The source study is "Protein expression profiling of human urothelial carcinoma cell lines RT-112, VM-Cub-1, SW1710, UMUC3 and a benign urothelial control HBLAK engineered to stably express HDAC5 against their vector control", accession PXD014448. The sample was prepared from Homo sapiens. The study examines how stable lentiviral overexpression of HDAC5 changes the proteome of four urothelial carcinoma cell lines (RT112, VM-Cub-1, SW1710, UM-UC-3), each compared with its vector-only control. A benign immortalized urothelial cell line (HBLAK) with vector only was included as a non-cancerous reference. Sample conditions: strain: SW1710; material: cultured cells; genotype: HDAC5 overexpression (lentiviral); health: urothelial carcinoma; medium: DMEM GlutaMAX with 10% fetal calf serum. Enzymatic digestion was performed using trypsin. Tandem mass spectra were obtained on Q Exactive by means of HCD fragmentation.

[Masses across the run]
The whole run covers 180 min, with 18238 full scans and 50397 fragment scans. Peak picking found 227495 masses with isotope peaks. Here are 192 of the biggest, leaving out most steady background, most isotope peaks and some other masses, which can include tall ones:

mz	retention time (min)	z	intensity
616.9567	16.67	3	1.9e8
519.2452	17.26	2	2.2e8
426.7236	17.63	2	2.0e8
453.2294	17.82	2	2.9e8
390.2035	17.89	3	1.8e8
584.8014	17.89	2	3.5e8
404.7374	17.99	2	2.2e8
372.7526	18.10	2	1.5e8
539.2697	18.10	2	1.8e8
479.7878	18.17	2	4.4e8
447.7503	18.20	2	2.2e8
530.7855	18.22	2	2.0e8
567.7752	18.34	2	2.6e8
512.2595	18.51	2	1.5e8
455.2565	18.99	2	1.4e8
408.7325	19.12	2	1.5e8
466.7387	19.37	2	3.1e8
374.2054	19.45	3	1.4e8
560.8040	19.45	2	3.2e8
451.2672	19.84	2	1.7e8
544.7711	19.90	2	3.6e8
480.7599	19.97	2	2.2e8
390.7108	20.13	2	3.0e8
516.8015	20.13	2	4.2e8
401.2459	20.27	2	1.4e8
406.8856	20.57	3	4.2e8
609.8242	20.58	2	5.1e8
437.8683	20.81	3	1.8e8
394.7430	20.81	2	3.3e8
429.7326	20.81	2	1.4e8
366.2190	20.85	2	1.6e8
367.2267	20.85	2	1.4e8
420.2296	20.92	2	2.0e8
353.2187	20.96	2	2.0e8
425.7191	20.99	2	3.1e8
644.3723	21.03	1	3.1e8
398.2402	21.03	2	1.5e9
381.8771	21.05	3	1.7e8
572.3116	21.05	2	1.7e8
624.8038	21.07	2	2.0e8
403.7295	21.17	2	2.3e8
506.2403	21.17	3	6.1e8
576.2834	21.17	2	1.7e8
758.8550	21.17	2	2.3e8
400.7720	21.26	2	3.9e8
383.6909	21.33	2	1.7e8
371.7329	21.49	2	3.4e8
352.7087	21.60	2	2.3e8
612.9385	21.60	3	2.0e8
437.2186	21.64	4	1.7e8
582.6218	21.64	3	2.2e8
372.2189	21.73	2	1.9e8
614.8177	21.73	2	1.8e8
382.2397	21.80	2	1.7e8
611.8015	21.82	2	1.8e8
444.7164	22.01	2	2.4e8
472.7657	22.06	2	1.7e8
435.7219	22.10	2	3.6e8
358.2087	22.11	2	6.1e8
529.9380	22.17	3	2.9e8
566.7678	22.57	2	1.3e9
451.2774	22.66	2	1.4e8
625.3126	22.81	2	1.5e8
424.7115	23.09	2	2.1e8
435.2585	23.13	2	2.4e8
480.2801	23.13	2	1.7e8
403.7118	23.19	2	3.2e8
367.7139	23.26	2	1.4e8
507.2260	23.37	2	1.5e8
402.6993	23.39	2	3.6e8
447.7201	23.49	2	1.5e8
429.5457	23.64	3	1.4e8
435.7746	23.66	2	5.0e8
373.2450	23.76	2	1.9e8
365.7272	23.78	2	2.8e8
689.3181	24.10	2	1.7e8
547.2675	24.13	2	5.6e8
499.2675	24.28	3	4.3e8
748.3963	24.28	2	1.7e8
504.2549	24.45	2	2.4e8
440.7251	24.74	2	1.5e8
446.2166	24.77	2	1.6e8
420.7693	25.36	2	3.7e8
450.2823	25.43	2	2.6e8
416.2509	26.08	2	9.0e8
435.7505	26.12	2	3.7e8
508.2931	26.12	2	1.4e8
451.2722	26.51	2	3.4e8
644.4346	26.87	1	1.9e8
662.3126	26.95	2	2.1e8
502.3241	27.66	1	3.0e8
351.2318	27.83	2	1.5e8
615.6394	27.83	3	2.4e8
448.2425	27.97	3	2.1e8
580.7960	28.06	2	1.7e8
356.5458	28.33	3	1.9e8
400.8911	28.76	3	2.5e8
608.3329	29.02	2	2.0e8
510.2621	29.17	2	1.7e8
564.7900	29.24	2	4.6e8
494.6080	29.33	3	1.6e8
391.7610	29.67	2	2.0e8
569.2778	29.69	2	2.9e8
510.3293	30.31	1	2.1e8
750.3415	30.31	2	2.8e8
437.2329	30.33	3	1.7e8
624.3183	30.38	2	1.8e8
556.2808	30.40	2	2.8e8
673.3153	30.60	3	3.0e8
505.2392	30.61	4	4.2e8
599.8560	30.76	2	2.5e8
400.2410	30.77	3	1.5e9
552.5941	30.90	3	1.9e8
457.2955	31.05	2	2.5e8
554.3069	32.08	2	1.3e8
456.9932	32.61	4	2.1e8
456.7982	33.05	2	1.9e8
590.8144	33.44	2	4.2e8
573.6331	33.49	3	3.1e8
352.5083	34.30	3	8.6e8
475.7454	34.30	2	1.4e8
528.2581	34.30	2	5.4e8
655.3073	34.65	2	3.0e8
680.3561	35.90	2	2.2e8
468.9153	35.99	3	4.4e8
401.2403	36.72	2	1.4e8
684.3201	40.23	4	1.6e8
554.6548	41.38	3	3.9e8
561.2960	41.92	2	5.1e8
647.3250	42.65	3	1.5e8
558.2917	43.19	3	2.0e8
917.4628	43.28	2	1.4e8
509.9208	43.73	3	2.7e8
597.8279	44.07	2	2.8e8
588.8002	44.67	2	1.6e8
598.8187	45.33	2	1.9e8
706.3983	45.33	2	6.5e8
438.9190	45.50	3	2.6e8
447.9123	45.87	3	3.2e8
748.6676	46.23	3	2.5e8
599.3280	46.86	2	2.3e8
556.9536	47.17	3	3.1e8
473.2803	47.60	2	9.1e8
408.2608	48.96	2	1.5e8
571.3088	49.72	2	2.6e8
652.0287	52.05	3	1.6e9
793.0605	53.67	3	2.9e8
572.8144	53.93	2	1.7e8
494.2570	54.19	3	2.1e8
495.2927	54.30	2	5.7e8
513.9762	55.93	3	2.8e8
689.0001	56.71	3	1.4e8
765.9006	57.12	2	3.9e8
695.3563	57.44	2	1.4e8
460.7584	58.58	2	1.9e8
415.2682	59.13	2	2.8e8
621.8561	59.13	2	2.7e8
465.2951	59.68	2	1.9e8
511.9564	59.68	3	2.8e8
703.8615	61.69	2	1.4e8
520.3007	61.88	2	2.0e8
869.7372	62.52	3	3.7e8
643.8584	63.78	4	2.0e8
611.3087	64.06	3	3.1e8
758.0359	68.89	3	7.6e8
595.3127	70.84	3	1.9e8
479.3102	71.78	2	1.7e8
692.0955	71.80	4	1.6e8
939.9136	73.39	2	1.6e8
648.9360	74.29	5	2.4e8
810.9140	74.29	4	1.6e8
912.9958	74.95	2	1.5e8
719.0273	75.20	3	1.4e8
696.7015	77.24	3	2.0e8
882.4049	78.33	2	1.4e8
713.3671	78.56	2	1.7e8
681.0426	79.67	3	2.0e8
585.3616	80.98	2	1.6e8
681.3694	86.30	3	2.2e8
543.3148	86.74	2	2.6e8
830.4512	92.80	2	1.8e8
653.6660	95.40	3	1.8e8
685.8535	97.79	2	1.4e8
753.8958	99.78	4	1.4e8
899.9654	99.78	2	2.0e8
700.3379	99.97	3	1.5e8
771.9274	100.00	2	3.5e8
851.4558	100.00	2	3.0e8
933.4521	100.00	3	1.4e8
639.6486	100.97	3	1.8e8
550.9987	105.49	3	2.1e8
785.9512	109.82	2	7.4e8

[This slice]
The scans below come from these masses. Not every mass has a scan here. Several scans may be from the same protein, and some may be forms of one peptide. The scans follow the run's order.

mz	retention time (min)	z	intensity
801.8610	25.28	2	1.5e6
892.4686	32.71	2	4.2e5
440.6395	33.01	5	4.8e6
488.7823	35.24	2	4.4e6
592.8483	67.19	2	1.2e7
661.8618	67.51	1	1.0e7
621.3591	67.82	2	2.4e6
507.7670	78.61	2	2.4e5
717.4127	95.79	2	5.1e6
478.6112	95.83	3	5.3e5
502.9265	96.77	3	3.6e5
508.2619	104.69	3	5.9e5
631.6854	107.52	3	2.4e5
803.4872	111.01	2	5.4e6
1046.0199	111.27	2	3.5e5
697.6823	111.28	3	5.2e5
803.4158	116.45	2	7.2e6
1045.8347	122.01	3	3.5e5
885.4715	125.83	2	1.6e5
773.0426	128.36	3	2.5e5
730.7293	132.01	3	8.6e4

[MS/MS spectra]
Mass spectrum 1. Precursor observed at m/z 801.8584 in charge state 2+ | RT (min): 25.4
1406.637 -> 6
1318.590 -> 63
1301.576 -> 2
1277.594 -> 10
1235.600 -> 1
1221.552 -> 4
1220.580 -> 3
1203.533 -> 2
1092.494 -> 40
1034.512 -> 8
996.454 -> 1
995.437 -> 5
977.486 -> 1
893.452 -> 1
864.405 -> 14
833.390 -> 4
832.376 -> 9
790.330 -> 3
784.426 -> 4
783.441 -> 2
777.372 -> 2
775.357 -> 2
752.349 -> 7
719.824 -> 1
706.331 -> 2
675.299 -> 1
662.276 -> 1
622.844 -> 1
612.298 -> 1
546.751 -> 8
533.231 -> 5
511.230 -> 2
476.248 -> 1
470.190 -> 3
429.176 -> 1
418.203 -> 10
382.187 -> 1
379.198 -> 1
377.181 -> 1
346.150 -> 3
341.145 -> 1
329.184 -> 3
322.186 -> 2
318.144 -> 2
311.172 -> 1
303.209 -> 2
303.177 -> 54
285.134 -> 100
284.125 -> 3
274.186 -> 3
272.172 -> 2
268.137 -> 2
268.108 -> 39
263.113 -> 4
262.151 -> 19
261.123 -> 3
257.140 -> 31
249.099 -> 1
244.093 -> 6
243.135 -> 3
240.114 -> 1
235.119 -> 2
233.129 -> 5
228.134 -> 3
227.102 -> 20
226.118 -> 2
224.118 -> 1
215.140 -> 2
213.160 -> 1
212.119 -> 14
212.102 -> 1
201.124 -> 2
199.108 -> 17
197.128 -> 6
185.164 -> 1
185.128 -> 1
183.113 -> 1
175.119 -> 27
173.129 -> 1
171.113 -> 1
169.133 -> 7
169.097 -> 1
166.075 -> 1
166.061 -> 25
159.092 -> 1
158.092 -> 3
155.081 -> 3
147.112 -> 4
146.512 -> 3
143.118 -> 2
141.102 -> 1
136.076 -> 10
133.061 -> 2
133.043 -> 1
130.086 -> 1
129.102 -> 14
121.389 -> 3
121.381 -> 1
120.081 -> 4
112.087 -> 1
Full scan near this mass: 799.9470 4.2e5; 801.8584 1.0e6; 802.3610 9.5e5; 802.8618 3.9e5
Best candidate: FHPEPYGLEDDQR, strong, 90%
Protein: Catenin delta-1 (CTNND1, O60716)
Peak identities: immonium R-NH3 = 112.087 | immonium F = 120.081 | immonium Y = 136.076 | int(GL-CO) = 143.118 | y1-NH3 = 158.092 | int(GL) = 171.113 | y1 = 175.119 | int(PE-CO) = 199.108 | int(LE-CO) = 215.140 | int(PE) = 227.102 | int(PY-CO) = 233.129 | int(HP) = 235.119 | int(LE) = 243.135 | int(DQ) = 244.093 | a2 = 257.140 | int(PY) = 261.123 | b2 = 285.134 | y2 = 303.177 | int(PYG) = 318.144 | b3 = 382.187 | y3 = 418.203 | b4 = 511.230 | y4 = 533.231 | y9 2+ = 546.751 | y5 = 662.276 | int(PYGLED) = 675.299 | y6 = 775.357 | y7 = 832.376 | y8 = 995.437 | y9 = 1092.494 | y10-H2O = 1203.533 | y11 = 1318.590

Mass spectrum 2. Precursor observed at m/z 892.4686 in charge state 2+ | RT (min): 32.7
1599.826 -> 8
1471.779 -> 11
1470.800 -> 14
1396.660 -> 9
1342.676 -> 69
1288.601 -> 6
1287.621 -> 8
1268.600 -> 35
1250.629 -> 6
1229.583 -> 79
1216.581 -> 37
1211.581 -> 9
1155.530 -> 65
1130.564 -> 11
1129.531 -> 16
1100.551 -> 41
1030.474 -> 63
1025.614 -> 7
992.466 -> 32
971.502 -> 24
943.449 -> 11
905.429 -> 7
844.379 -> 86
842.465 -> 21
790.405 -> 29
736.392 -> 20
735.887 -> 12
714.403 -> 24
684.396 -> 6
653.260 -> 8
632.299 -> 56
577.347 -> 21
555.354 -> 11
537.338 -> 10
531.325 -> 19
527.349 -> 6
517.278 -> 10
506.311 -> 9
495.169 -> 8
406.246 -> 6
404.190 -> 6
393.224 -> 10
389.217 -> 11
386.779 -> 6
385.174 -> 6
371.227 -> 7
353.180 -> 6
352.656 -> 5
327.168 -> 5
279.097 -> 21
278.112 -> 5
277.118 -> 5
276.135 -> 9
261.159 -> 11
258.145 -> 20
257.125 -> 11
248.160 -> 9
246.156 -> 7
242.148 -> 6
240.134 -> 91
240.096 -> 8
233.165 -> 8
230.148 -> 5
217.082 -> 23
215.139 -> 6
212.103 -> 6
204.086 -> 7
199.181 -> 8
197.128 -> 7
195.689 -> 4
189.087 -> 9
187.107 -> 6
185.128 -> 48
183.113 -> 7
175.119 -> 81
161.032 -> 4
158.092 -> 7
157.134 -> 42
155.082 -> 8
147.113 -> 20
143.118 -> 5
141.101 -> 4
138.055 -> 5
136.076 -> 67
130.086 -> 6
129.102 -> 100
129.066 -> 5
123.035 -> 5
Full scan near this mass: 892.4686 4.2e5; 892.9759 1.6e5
Best candidate: AIEKLEEEQHALFAR, very strong, 99%
Protein: Isoform 4 of Inhibitor of nuclear factor kappa-B kinase-interacting protein (IKBIP, Q70UQ0-4)
Peak identities: a2 = 157.134 | y1-NH3 = 158.092 | y1 = 175.119 | b2 = 185.128 | y2 = 246.156 | int(IEK) = 371.227 | y3 = 393.224 | y4 = 506.311 | b5-H2O = 537.338 | b5 = 555.354 | y5 = 577.347 | b6 = 684.396 | y6 = 714.403 | y12 2+ = 735.887 | y12 2+ isotope = 736.392 | y7 = 842.465 | y8 = 971.502 | y9 = 1100.551 | y10-H2O = 1211.581 | y10 = 1229.583 | y11 = 1342.676 | y13 = 1599.826

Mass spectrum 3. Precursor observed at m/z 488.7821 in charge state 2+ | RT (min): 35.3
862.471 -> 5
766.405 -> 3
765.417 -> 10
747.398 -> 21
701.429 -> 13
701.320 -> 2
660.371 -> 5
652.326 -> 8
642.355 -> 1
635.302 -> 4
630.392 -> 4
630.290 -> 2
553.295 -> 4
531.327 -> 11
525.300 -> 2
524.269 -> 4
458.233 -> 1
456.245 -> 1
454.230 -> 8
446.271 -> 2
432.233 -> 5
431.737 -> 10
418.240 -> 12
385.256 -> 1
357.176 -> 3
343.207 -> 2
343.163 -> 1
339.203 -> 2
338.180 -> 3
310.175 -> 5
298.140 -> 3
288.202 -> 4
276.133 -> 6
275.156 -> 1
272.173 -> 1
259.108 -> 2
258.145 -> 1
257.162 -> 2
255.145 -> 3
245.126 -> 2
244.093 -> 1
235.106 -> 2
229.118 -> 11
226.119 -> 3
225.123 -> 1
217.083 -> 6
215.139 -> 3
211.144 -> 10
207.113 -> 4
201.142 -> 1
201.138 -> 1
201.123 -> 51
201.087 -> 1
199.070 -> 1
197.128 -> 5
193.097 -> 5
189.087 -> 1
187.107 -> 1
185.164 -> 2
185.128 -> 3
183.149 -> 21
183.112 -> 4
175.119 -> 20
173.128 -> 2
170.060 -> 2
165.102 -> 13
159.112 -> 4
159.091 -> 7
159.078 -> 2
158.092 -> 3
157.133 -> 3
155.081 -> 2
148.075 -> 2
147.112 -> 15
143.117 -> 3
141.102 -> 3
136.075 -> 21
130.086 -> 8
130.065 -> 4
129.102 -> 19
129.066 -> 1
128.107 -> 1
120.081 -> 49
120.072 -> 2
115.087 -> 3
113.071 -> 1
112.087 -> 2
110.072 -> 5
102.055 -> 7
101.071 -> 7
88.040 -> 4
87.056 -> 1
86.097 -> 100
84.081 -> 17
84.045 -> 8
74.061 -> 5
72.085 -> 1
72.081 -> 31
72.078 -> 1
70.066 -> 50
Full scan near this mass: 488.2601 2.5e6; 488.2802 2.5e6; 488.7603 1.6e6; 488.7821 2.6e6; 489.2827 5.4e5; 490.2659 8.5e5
Best candidate: FQAALALSR, moderate, 65%
Protein: KIF-binding protein (KIFBP, Q96EK5), if the peptide is right
Peak identities: immonium Q-NH3 = 84.045 | immonium L/I = 86.097 | immonium Q = 101.071 | immonium R-NH3 = 112.087 | immonium F = 120.081 | y1-NH3 = 158.092 | y1 = 175.119 | y2-NH3 = 245.126 | b2-NH3 = 259.108 | b2 = 276.133 | y4 = 446.271 | y6 = 630.392 | y7 = 701.429

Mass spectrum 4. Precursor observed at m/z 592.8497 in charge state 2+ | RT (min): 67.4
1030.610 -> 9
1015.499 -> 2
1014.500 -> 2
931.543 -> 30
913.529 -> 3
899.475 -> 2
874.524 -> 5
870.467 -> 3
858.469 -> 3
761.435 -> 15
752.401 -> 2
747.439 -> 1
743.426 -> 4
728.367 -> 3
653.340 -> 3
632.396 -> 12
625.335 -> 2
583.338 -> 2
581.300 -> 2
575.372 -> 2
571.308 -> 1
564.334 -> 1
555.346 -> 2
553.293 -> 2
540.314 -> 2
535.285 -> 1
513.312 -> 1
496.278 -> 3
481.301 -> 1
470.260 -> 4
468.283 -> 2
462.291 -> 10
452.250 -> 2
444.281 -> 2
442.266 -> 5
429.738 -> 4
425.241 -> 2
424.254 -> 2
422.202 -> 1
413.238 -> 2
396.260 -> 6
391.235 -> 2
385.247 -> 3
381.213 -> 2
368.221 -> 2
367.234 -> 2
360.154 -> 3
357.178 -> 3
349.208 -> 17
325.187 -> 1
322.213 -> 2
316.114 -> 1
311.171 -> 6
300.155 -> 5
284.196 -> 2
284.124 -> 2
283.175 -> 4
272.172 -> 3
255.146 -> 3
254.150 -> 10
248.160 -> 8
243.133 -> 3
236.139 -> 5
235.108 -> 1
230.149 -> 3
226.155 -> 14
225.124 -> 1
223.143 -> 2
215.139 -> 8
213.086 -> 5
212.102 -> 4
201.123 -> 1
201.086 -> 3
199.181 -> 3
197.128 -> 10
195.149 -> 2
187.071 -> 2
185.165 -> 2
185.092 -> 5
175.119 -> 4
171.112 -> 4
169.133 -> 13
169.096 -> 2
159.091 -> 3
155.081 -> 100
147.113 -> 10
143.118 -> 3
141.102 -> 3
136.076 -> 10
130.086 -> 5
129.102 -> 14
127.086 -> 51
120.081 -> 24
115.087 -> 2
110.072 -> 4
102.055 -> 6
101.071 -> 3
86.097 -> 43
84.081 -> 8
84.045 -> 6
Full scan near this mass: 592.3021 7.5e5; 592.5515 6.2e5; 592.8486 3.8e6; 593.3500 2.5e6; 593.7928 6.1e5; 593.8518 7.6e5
Best candidate: GPVGLEGLLTTK, very strong, 99%
Protein: Delta-1-pyrroline-5-carboxylate synthase (ALDH18A1, P54886)
Peak identities: immonium E-H2O = 84.045 | immonium K-NH3 = 84.081 | immonium L/I = 86.097 | immonium E = 102.055 | a2 = 127.086 | y1-H2O = 129.102 | y1-NH3 = 130.086 | int(GL-CO) = 143.118 | y1 = 147.113 | b2 = 155.081 | int(PV-CO) = 169.133 | int(GL) = 171.112 | int(EG) = 187.071 | int(PV) = 197.128 | int(LT) = 215.139 | int(LE-H2O) = 225.124 | a3 = 226.155 | y2-H2O = 230.149 | b3-H2O = 236.139 | int(LE) = 243.133 | y2 = 248.160 | b3 = 254.150 | a4 = 283.175 | int(GLL) = 284.196 | int(GLE) = 300.155 | b4 = 311.171 | y3 = 349.208 | int(GLEG) = 357.178 | int(PVGL) = 367.234 | int(GLLT) = 385.247 | a5 = 396.260 | int(LEGL) = 413.238 | b5 = 424.254 | y4-H2O = 444.281 | y4 = 462.291 | int(PVGLE) = 496.278 | b6-H2O = 535.285 | b6 = 553.293 | y11 2+ = 564.334 | y5 = 575.372 | y6 = 632.396 | y7-H2O = 743.426 | y7 = 761.435 | y8 = 874.524 | y9-H2O = 913.529 | y9 = 931.543 | y10 = 1030.610

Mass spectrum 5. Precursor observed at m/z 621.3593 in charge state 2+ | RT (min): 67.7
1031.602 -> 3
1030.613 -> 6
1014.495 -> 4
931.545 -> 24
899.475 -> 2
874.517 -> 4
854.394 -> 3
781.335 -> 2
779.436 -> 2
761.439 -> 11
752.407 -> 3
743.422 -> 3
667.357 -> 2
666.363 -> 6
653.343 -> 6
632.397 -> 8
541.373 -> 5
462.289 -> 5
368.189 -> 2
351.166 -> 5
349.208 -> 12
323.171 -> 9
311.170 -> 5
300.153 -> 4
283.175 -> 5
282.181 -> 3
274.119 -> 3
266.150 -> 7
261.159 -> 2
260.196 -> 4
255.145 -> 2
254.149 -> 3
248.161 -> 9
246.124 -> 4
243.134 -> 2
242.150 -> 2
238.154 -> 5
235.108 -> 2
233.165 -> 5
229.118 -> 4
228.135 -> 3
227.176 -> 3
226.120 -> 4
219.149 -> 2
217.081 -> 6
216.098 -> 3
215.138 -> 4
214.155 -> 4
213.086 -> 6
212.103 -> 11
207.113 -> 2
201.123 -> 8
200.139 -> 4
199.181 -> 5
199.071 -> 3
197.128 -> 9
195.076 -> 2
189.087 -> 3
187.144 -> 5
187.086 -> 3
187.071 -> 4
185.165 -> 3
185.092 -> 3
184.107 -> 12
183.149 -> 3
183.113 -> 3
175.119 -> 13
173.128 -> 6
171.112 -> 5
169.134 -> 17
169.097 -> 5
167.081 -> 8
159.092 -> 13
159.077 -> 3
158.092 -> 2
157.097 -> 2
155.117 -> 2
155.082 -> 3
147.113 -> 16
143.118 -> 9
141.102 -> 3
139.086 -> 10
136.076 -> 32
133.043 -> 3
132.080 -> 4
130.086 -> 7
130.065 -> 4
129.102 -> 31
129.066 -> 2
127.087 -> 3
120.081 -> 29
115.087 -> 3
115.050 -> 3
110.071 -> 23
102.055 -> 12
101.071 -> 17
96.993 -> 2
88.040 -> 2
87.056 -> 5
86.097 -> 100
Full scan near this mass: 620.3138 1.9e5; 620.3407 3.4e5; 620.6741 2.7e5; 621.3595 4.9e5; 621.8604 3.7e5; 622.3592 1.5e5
Against scan 4, the neutral mass is about 57.02 Da heavier. Shared peaks include scan 4's y2, y3, y4, y6, y7, y8, y9 and y10. Shifted by that mass: that scan's b2 to 212.103, b3 to 311.170, b4 to 368.189.
Best candidate: (cam)-GPVGLEGLLTTK, strong, 85%
Protein: Delta-1-pyrroline-5-carboxylate synthase (ALDH18A1, P54886)
Peak identities: immonium L/I = 86.097 | a1 = 87.056 | immonium E = 102.055 | b1 = 115.050 | y1-H2O = 129.102 | y1-NH3 = 130.086 | y1 = 147.113 | a2 = 184.107 | b2 = 212.103 | y2 = 248.161 | int(PVG) = 254.149 | a3 = 283.175 | int(GLE) = 300.153 | b3 = 311.170 | y3 = 349.208 | b4 = 368.189 | y4 = 462.289 | y6 = 632.397 | y7-H2O = 743.422 | y7 = 761.439 | y8 = 874.517 | y9 = 931.545 | y10 = 1030.613

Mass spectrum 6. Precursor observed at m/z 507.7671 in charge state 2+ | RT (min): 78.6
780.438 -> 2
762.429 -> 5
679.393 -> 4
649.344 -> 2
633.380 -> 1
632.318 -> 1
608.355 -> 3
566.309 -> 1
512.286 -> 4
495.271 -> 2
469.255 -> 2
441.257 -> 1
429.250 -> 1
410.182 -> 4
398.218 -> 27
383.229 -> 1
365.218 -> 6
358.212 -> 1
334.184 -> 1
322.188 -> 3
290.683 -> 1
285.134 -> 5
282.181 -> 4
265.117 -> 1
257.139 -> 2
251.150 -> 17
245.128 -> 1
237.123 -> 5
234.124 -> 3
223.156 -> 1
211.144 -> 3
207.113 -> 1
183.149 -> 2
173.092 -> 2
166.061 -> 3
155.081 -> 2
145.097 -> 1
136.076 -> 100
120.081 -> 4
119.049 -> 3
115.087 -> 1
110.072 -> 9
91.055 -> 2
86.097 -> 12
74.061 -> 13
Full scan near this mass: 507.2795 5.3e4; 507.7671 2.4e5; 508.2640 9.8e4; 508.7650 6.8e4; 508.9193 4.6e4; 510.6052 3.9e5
Best candidate: no confident match

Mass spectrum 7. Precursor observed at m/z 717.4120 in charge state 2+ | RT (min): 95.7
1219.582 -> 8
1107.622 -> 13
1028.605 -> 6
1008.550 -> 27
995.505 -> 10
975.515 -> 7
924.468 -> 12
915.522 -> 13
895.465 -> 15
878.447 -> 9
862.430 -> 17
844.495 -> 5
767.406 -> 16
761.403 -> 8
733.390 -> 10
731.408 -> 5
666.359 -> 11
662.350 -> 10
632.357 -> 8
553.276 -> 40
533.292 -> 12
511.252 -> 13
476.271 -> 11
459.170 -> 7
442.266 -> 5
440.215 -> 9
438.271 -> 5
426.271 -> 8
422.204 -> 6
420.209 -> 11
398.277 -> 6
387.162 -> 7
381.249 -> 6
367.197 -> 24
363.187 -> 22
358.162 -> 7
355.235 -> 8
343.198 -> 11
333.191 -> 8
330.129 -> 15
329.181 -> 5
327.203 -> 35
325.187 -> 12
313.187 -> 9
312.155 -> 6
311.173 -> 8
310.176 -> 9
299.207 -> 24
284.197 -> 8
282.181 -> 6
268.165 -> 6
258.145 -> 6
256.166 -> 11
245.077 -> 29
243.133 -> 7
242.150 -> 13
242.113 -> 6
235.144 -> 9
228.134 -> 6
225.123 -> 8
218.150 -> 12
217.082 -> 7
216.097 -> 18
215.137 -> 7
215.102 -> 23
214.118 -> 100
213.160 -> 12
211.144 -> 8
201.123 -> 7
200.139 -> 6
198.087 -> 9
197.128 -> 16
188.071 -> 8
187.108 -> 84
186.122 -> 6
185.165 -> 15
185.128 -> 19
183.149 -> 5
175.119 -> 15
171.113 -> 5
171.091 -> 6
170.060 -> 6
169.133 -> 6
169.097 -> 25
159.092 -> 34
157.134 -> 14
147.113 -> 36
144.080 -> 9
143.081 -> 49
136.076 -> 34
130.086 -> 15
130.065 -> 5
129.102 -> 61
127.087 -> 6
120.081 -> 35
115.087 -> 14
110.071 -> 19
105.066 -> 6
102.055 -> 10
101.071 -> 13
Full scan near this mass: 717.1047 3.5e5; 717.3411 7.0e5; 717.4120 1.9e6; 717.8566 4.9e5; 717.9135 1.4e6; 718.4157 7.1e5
Best candidate: AAALVLQTIWGYK, very strong, 99%
Protein: Catenin delta-1 (CTNND1, O60716)
Peak identities: immonium Q = 101.071 | a2 = 115.087 | y1-H2O = 129.102 | y1-NH3 = 130.086 | immonium Y = 136.076 | b2 = 143.081 | y1 = 147.113 | immonium W = 159.092 | a3 = 186.122 | b3 = 214.118 | int(AAL) = 256.166 | int(ALV) = 284.197 | a4 = 299.207 | y2 = 310.176 | int(LQT-H2O) = 325.187 | b4 = 327.203 | int(LQT) = 343.198 | int(AALV) = 355.235 | y3 = 367.197 | a5 = 398.277 | b5 = 426.271 | int(VLQT) = 442.266 | y4 = 553.276 | y5 = 666.359 | y6 = 767.406 | y7-NH3 = 878.447 | y7 = 895.465 | y8 = 1008.550 | y9 = 1107.622

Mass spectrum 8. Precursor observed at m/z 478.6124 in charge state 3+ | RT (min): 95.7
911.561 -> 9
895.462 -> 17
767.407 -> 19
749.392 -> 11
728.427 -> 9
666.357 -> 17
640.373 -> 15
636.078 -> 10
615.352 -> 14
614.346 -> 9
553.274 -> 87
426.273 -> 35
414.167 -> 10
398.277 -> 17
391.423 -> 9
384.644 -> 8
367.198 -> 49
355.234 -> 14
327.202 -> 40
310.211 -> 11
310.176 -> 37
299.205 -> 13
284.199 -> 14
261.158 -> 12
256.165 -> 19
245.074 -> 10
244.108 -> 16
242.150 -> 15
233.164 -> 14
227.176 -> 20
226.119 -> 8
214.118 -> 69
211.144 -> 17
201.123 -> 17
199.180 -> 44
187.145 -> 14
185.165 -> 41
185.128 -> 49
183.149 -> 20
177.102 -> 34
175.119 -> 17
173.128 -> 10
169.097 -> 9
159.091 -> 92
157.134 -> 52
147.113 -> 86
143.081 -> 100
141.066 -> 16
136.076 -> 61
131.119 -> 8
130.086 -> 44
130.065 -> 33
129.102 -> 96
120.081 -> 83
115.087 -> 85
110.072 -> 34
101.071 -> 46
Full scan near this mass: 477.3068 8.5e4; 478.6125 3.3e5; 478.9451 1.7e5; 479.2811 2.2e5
The same neutral mass as scan 7, at another charge and at about the same time. Recurring here: scan 7's b5, y1, y2, y3, y4, y5, y6 and y7.
Best candidate: AAALVLQTIWGYK, very strong, 99%
Protein: Catenin delta-1 (CTNND1, O60716)
Peak identities: immonium Q = 101.071 | a2 = 115.087 | y1-H2O = 129.102 | y1-NH3 = 130.086 | immonium Y = 136.076 | b2 = 143.081 | y1 = 147.113 | int(AL-CO) = 157.134 | immonium W = 159.091 | int(AL) = 185.128 | b3 = 214.118 | int(LQ) = 242.150 | int(WG) = 244.108 | int(AAL) = 256.165 | int(ALV) = 284.199 | a4 = 299.205 | y2 = 310.176 | b4 = 327.202 | int(AALV) = 355.234 | y3 = 367.198 | a5 = 398.277 | b5 = 426.273 | y4 = 553.274 | y5 = 666.357 | y6-H2O = 749.392 | y6 = 767.407 | y7 = 895.462

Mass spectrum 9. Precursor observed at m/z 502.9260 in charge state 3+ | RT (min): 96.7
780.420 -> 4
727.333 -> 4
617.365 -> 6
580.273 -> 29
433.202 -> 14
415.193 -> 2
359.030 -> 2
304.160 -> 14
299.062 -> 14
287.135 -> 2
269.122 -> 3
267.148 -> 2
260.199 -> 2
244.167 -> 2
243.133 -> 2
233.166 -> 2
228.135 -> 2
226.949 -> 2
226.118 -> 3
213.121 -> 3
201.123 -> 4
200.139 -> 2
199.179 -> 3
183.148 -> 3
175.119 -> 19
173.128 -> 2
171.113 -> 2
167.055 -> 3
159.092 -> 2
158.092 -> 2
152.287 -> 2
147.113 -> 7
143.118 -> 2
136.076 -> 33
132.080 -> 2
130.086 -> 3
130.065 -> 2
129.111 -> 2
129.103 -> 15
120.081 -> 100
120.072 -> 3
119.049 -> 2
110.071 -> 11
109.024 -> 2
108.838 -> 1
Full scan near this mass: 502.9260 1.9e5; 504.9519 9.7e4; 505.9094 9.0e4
Best candidate: KFILDYFFEER, very strong, 99%
Protein: Copine-8 (CPNE8, Q86YQ8)
Peak identities: immonium F = 120.081 | immonium R = 129.111 | immonium Y = 136.076 | y1-NH3 = 158.092 | y1 = 175.119 | y2-NH3 = 287.135 | y2 = 304.160 | y3-H2O = 415.193 | y3 = 433.202 | y4 = 580.273 | b5 = 617.365 | y5 = 727.333 | b6 = 780.420

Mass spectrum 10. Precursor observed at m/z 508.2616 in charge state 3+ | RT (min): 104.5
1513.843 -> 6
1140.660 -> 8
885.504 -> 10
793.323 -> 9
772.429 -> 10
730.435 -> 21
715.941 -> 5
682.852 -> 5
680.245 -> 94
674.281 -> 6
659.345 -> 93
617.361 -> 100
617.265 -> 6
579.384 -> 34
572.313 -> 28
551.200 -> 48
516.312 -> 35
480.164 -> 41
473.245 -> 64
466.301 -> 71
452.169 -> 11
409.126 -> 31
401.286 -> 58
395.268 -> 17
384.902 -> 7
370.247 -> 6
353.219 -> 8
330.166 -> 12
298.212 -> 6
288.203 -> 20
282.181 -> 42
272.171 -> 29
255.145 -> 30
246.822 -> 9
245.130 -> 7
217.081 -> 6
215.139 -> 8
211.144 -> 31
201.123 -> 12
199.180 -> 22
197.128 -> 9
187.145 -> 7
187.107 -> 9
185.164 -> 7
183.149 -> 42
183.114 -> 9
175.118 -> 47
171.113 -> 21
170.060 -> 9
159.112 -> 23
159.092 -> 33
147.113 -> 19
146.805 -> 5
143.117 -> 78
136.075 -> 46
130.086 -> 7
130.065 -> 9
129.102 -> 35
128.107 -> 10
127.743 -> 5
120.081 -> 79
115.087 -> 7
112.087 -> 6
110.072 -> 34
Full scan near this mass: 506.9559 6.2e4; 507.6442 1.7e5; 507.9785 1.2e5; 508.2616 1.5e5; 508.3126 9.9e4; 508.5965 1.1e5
Best candidate: C(cam)Q(-nh3)HAAEIITDLLR, moderate, 75%
Protein: Far upstream element-binding protein 1 (FUBP1, Q96AE4), if the peptide is right
Peak identities: immonium H = 110.072 | immonium R-NH3 = 112.087 | y1 = 175.118 | y2 = 288.203 | int(ITD) = 330.166 | y3 = 401.286 | b3 = 409.126 | a4 = 452.169 | b4 = 480.164 | y4 = 516.312 | b5 = 551.200 | y5 = 617.361 | b6 = 680.245 | y6 = 730.435 | b7 = 793.323

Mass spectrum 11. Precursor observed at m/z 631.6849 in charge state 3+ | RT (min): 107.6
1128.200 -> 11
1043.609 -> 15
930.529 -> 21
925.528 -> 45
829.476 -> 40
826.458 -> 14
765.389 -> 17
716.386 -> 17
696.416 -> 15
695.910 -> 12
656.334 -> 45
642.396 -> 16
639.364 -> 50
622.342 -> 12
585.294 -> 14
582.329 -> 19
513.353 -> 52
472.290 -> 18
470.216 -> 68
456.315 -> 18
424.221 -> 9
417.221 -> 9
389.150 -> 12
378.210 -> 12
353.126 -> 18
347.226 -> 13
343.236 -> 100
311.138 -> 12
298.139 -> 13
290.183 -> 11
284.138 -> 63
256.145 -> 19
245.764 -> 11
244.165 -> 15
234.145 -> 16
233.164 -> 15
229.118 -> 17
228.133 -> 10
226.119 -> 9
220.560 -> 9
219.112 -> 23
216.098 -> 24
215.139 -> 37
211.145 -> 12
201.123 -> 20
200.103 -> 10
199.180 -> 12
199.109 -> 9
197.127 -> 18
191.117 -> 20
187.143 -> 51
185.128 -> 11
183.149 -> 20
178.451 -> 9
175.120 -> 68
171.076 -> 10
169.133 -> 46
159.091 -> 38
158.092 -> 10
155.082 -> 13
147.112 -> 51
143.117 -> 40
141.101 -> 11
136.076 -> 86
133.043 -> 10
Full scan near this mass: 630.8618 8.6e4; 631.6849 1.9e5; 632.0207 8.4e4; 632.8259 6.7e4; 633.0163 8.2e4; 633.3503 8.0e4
Best candidate: TNIQQAVAAAPWWLPVK, very strong, 99%
Protein: Formylglycine-generating enzyme (SUMF1, Q8NBK3)
Peak identities: y1 = 147.112 | immonium W = 159.091 | b2 = 216.098 | y3 = 343.236 | y4 = 456.315 | int(PWW) = 470.216 | b5 = 585.294 | y5 = 642.396 | b6 = 656.334 | y7 = 925.528

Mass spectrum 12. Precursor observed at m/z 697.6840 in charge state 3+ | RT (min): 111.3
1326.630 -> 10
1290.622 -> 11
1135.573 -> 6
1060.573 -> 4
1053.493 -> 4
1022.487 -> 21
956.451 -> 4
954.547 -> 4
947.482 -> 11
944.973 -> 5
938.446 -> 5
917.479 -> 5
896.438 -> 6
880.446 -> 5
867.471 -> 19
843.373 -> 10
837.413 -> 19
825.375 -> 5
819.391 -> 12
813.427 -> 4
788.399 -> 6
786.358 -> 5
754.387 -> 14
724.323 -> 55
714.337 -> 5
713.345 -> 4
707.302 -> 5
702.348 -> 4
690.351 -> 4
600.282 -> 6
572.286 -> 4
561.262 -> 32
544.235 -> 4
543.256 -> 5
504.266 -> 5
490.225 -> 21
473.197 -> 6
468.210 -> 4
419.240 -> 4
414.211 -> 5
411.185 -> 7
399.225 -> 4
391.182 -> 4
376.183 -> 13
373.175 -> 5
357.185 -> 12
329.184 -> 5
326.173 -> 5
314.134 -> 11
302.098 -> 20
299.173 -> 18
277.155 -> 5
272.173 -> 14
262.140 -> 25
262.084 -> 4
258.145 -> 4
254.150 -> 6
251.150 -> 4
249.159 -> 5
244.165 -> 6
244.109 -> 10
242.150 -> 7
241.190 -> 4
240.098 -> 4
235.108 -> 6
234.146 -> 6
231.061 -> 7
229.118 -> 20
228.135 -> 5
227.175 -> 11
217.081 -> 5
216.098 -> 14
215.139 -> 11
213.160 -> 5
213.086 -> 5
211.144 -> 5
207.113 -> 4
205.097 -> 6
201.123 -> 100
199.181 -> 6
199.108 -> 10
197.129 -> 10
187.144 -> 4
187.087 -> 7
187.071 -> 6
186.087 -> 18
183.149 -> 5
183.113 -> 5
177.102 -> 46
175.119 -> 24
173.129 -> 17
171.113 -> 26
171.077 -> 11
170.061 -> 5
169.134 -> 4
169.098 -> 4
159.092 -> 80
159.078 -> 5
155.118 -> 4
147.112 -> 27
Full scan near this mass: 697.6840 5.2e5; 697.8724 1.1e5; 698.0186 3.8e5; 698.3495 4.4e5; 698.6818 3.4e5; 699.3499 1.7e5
Best candidate: GLWGGEGWILGQIYANNDK, very strong, 99%
Protein: Large ribosomal subunit protein bL28m (MRPL28, Q13084)
Peak identities: y1 = 147.112 | immonium W = 159.092 | b2 = 171.113 | y2 = 262.140 | int(LGQ) = 299.173 | b3 = 357.185 | y3 = 376.183 | b4 = 414.211 | y4-NH3 = 473.197 | y4 = 490.225 | y5-H2O = 543.256 | y5-NH3 = 544.235 | y5 = 561.262 | a6 = 572.286 | b6 = 600.282 | y6-NH3 = 707.302 | y6 = 724.323 | y7-H2O = 819.391 | b8-H2O = 825.375 | y7 = 837.413 | b8 = 843.373 | b9-H2O = 938.446 | b9 = 956.451 | y9 = 1022.487 | y10 = 1135.573
Another precursor seems to contribute: GFPTDATLDDIKEWLEDK (3+), giving b2 = 205.097 | y3 = 391.182 | y4 = 504.266 | y7 = 947.482 | y10 = 1290.622

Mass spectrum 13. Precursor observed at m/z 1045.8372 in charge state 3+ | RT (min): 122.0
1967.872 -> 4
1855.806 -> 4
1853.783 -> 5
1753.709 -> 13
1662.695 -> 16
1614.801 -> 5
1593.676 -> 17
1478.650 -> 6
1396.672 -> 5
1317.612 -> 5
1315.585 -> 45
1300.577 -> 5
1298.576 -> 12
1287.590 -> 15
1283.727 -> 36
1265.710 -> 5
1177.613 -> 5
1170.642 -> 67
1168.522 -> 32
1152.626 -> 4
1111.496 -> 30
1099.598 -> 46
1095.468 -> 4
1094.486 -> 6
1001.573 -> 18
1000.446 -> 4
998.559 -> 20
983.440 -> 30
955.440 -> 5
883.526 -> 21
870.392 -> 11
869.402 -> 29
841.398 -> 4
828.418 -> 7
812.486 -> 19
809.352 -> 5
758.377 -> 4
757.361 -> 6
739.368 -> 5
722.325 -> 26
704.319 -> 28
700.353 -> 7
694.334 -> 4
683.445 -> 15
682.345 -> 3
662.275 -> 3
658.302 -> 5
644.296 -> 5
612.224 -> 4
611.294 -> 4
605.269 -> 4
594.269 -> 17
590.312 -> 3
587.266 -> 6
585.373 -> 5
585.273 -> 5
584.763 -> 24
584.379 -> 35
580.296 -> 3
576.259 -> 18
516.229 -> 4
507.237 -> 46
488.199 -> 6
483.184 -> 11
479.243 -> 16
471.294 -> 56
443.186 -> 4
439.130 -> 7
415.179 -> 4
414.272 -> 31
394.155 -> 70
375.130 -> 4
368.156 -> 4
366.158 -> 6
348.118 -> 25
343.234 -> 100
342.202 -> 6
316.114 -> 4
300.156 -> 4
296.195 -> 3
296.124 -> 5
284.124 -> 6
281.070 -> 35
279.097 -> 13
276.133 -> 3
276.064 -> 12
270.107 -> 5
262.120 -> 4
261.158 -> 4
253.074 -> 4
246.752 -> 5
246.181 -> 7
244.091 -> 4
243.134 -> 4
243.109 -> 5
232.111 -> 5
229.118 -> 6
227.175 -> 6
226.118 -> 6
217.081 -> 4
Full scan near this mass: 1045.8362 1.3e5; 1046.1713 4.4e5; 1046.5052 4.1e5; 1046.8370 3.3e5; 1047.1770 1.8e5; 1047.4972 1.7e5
Best candidate: C(pyrocam)HIISQFNQGFYDC(cam)VIATDAEVLGAPVK, moderate, 75%
Protein: Probable ATP-dependent RNA helicase DDX56 (DDX56, Q9NY93), if the peptide is right
Peak identities: int(TD) = 217.081 | int(GAP) = 226.118 | int(II) = 227.175 | int(EV) = 229.118 | int(NQ) = 243.109 | y2 = 246.181 | a2 = 253.074 | int(FN) = 262.120 | int(DC(cam)) = 276.064 | int(QF) = 276.133 | int(YD) = 279.097 | b2 = 281.070 | int(AEV) = 300.156 | int(DAE) = 316.114 | int(EVL) = 342.202 | y3 = 343.234 | a3 = 366.158 | int(DC(cam)V) = 375.130 | b3 = 394.155 | y4 = 414.272 | int(DAEV) = 415.179 | int(YDC(cam)) = 439.130 | y5 = 471.294 | a4 = 479.243 | b4 = 507.237 | b5-H2O = 576.259 | y6 = 584.379 | b10 2+ = 584.763 | b5 = 594.269 | b11 2+ = 658.302 | y7 = 683.445 | a6 = 694.334 | b6-H2O = 704.319 | b6 = 722.325 | y8 = 812.486 | a7 = 841.398 | b7 = 869.402 | y9 = 883.526 | a8 = 955.440 | b8 = 983.440 | y10 = 998.559 | b9-NH3 = 1094.486 | y11 = 1099.598 | b9 = 1111.496 | y12-H2O = 1152.626 | b10 = 1168.522 | y12 = 1170.642 | y13-H2O = 1265.710 | y13 = 1283.727 | a11 = 1287.590 | b11-NH3 = 1298.576 | b11 = 1315.585 | b12 = 1478.650 | b13 = 1593.676 | b14 = 1753.709

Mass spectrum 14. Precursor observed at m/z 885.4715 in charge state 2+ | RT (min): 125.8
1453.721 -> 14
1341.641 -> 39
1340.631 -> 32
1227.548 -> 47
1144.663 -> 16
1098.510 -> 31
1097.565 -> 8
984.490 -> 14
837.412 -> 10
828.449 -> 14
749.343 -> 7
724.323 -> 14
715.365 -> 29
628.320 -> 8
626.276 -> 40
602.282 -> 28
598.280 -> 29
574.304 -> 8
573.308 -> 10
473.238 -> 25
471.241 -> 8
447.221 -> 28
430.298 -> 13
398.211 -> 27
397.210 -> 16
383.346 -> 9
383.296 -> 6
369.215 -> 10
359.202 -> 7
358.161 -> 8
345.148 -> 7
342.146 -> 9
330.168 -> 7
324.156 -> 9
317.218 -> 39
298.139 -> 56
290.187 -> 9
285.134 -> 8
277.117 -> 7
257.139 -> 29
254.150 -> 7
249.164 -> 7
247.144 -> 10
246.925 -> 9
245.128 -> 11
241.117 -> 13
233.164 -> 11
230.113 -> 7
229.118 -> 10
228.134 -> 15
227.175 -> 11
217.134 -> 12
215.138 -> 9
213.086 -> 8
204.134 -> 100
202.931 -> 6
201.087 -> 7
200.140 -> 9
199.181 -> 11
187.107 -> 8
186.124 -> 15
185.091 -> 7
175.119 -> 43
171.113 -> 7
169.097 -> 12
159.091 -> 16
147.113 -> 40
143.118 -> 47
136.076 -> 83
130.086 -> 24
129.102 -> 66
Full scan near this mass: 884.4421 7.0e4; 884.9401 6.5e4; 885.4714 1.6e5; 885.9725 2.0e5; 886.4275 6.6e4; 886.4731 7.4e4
Best candidate: C(pyrocam)VVFHPFLDEILIGK, moderate, 70%
Protein: DNA-directed RNA polymerase III subunit RPC8 (POLR3H, Q9Y535), if the peptide is right
Peak identities: y1-H2O = 129.102 | y1-NH3 = 130.086 | y1 = 147.113 | y2-H2O = 186.124 | y2-NH3 = 187.107 | y2 = 204.134 | y3 = 317.218 | b3 = 342.146 | int(LDE) = 358.161 | y4 = 430.298 | int(LDEI) = 471.241 | int(PFLD) = 473.238 | a5 = 598.280 | int(PFLDE) = 602.282 | b5 = 626.276 | int(PFLDEI) = 715.365 | b9 = 1098.510 | y10 = 1144.663 | b10 = 1227.548 | b11 = 1340.631 | b11 isotope = 1341.641 | b12 = 1453.721

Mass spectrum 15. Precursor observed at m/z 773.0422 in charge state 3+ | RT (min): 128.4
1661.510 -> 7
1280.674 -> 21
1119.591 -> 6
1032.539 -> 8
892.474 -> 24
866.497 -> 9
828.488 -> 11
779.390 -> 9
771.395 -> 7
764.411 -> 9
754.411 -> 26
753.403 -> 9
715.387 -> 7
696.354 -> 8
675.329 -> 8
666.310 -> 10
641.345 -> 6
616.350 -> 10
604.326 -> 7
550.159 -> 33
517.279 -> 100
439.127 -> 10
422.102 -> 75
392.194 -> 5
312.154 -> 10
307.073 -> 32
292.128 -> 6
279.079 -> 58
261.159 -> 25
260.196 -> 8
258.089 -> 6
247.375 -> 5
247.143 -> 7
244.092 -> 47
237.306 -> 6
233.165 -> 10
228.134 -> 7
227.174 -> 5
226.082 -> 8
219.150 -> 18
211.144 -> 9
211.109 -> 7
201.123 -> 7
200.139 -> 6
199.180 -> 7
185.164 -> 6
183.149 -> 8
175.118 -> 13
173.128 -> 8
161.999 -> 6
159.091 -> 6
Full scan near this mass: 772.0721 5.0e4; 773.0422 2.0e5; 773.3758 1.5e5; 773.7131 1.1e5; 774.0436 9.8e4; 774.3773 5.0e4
Best candidate: C(pyrocam)YDQLFVQWDLLHVPC(cam)LK, moderate, 75%
Protein: Mannose-P-dolichol utilization defect 1 protein (MPDU1, O75352), if the peptide is right
Peak identities: immonium W = 159.091 | int(LL-CO) = 199.180 | int(VQ-CO) = 200.139 | int(FV-CO) = 219.150 | int(LL) = 227.174 | int(VQ) = 228.134 | int(LF-CO) = 233.165 | int(DQ) = 244.092 | int(FV) = 247.143 | int(PC(cam)) = 258.089 | y2 = 260.196 | int(LF) = 261.159 | a2 = 279.079 | b2 = 307.073 | b3 = 422.102 | y4 = 517.279 | b4 = 550.159 | y5 = 616.350 | y11-NH3 2+ = 696.354 | y6 = 753.403 | y12 2+ = 754.411 | y7 = 866.497 | y10 = 1280.674

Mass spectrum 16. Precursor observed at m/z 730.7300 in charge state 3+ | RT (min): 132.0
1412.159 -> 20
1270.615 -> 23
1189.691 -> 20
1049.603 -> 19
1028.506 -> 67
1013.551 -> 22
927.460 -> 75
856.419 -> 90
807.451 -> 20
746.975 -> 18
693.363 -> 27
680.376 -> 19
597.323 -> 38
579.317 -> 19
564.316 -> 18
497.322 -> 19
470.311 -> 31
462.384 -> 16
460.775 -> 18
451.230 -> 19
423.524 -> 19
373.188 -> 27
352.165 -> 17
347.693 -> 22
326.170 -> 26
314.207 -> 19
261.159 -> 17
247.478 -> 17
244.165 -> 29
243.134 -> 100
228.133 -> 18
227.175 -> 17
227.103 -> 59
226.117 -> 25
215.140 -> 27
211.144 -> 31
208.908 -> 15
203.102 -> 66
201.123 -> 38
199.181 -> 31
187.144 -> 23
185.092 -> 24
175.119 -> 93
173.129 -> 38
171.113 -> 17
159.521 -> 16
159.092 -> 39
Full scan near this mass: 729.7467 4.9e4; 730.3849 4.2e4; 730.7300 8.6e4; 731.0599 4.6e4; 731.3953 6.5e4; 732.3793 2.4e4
Best candidate: PEVSIAPLLELTAYEIFER, very strong, 99%
Protein: Nucleolar complex protein 4 homolog (NOC4L, Q9BVI4)
Peak identities: int(SI-CO) = 173.129 | y1 = 175.119 | int(LT-CO) = 187.144 | int(LL-CO) = 199.181 | int(SI) = 201.123 | int(PL) = 211.144 | int(LT) = 215.140 | y3 2+ = 226.117 | b2 = 227.103 | int(LL) = 227.175 | int(LE) = 243.134 | int(IF) = 261.159 | b3 = 326.170 | y3 = 451.230 | y4 = 564.316 | b6-H2O = 579.317 | b6 = 597.323 | y5 = 693.363 | b8 = 807.451 | y6 = 856.419 | y7 = 927.460 | y8 = 1028.506 | b10 = 1049.603 | y10 = 1270.615

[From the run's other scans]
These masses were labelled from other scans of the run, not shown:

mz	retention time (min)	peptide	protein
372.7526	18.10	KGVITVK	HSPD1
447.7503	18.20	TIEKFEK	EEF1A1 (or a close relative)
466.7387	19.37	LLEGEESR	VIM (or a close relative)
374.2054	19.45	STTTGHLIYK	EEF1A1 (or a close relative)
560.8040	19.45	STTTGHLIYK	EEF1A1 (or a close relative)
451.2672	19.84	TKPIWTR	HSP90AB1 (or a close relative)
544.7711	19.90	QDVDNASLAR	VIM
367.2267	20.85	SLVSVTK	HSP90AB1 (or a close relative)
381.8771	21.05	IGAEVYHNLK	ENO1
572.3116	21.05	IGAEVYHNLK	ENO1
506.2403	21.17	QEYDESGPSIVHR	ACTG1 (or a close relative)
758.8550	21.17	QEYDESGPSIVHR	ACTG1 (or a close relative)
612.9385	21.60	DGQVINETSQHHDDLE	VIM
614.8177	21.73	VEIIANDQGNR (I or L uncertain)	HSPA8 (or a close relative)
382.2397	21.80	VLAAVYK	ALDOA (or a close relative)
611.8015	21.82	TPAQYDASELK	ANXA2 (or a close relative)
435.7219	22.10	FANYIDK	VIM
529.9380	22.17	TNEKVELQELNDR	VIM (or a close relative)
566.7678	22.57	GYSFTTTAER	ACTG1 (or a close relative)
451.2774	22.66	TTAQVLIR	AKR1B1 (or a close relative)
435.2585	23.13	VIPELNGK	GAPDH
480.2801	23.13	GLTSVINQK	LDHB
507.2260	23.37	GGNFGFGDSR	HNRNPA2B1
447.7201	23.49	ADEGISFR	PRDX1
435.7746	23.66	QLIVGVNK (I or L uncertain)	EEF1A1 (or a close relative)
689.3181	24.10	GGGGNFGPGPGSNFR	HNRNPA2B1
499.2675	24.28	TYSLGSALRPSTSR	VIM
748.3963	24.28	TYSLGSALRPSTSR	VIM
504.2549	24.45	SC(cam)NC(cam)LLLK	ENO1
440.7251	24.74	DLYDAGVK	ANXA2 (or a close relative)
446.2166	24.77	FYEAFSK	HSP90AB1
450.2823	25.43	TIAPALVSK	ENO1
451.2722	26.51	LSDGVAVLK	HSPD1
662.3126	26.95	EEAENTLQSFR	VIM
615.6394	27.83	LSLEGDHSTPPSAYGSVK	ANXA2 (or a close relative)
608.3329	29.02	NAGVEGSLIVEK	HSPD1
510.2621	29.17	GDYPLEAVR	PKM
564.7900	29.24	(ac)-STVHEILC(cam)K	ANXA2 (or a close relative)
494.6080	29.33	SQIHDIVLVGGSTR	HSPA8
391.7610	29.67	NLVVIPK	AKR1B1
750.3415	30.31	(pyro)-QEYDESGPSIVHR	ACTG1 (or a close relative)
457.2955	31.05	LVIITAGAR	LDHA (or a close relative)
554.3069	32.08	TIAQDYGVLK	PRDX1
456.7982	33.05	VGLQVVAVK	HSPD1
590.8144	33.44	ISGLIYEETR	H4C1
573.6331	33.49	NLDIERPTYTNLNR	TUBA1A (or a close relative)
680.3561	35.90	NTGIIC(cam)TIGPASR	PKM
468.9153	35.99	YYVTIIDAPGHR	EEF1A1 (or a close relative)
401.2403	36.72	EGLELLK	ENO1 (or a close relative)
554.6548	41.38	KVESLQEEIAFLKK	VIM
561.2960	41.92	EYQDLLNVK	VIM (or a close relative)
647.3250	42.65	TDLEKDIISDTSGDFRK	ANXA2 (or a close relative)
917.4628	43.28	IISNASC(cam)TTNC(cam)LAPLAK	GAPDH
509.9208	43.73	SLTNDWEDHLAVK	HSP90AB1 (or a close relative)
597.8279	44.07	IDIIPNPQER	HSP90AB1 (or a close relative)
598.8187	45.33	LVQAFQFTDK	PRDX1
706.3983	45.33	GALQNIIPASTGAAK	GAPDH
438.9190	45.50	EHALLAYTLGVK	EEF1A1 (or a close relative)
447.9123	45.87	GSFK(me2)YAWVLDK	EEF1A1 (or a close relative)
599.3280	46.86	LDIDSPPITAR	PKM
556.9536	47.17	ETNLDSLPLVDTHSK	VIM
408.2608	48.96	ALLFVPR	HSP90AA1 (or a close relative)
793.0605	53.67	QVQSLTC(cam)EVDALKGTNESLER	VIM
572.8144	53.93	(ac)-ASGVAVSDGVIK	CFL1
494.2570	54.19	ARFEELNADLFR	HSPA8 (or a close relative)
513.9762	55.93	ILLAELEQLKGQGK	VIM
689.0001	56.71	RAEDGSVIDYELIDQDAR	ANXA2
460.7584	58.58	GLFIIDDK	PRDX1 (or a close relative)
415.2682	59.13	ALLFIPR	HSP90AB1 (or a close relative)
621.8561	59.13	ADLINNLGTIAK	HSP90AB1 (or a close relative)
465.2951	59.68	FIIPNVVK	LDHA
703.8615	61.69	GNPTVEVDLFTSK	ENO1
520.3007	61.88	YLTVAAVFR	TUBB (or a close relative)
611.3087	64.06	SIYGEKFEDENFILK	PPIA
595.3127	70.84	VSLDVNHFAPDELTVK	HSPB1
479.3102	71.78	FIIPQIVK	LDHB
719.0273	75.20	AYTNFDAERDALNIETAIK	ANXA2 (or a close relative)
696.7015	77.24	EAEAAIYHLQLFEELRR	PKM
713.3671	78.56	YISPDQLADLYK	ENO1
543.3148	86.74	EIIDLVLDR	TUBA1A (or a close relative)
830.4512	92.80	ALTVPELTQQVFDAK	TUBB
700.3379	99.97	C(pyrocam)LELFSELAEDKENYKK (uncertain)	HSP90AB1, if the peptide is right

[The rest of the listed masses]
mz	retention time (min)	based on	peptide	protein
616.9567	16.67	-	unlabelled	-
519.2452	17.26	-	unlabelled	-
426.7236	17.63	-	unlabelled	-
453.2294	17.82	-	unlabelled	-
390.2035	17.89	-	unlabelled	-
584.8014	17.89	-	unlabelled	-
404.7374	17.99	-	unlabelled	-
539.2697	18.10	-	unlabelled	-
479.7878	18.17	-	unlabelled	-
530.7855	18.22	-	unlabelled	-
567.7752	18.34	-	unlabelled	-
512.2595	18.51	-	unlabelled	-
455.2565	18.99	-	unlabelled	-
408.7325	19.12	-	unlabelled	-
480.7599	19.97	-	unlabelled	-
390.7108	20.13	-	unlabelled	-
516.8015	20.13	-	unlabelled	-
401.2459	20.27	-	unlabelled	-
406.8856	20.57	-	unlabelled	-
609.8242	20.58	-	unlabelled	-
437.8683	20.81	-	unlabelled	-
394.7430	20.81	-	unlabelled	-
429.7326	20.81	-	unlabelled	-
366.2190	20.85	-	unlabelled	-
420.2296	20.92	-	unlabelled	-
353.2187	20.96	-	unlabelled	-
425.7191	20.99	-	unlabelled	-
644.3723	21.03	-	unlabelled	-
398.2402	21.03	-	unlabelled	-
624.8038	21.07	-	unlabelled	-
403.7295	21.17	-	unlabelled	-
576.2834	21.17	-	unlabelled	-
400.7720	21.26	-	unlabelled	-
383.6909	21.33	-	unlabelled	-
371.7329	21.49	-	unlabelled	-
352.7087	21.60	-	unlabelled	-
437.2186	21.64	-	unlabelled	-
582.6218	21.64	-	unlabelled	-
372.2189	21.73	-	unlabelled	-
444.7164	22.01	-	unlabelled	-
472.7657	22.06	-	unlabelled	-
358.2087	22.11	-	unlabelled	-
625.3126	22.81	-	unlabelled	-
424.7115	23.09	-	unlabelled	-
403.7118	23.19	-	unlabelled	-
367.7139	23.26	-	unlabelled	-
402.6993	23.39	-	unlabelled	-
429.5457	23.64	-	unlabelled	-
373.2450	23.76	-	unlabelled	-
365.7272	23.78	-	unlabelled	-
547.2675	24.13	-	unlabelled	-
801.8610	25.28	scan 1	FHPEPYGLEDDQR	CTNND1
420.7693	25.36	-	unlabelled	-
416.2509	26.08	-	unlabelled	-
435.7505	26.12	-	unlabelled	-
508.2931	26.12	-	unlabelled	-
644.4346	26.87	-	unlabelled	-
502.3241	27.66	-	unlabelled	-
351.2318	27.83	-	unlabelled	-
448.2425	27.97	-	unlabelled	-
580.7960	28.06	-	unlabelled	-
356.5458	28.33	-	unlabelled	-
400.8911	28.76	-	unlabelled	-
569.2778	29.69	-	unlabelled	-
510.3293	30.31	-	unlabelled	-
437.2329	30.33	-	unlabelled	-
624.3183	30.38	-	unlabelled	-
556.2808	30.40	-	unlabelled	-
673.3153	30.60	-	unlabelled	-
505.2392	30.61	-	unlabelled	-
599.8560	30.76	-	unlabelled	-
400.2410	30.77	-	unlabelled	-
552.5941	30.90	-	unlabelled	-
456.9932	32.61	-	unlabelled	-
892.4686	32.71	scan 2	AIEKLEEEQHALFAR	IKBIP
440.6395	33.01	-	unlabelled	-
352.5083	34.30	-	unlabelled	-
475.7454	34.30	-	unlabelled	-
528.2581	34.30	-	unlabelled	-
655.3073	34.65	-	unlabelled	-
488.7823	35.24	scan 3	FQAALALSR (uncertain)	KIFBP, if the peptide is right
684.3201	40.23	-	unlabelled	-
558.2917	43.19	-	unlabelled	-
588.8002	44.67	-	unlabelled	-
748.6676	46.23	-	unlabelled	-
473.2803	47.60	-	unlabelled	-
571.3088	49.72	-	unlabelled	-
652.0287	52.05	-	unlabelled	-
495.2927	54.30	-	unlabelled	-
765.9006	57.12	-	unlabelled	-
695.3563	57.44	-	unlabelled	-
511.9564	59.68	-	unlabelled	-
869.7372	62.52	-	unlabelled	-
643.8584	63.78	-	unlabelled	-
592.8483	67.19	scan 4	GPVGLEGLLTTK	ALDH18A1
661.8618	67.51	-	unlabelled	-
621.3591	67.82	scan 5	(cam)-GPVGLEGLLTTK	ALDH18A1
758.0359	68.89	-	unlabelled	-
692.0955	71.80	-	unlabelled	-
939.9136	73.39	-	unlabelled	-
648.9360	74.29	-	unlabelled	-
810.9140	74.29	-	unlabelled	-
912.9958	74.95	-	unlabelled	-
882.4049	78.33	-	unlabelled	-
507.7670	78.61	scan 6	unlabelled	-
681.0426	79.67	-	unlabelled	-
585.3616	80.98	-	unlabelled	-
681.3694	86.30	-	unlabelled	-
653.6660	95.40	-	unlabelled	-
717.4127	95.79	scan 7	AAALVLQTIWGYK	CTNND1
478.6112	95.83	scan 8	AAALVLQTIWGYK	CTNND1
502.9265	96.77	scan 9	KFILDYFFEER	CPNE8
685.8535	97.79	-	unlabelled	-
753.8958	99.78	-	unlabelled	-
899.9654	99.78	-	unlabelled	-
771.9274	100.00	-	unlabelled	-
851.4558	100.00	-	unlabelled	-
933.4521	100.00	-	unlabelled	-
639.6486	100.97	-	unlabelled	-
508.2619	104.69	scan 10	C(cam)Q(-nh3)HAAEIITDLLR (uncertain)	FUBP1, if the peptide is right
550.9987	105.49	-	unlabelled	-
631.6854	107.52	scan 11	TNIQQAVAAAPWWLPVK	SUMF1
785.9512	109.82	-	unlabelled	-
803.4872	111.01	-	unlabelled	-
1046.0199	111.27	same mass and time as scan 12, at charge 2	GLWGGEGWILGQIYANNDK	MRPL28
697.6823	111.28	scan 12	GLWGGEGWILGQIYANNDK	MRPL28
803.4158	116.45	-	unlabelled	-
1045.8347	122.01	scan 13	C(pyrocam)HIISQFNQGFYDC(cam)VIATDAEVLGAPVK (uncertain)	DDX56, if the peptide is right
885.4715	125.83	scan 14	C(pyrocam)VVFHPFLDEILIGK (uncertain)	POLR3H, if the peptide is right
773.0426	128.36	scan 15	C(pyrocam)YDQLFVQWDLLHVPC(cam)LK (uncertain)	MPDU1, if the peptide is right
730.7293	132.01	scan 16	PEVSIAPLLELTAYEIFER	NOC4L

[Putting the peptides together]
- Scans 1, 7 and 8: 2 peptides of Catenin delta-1 (CTNND1, O60716). These scans cover residues 275-287 and 821-833 of its 968 residues.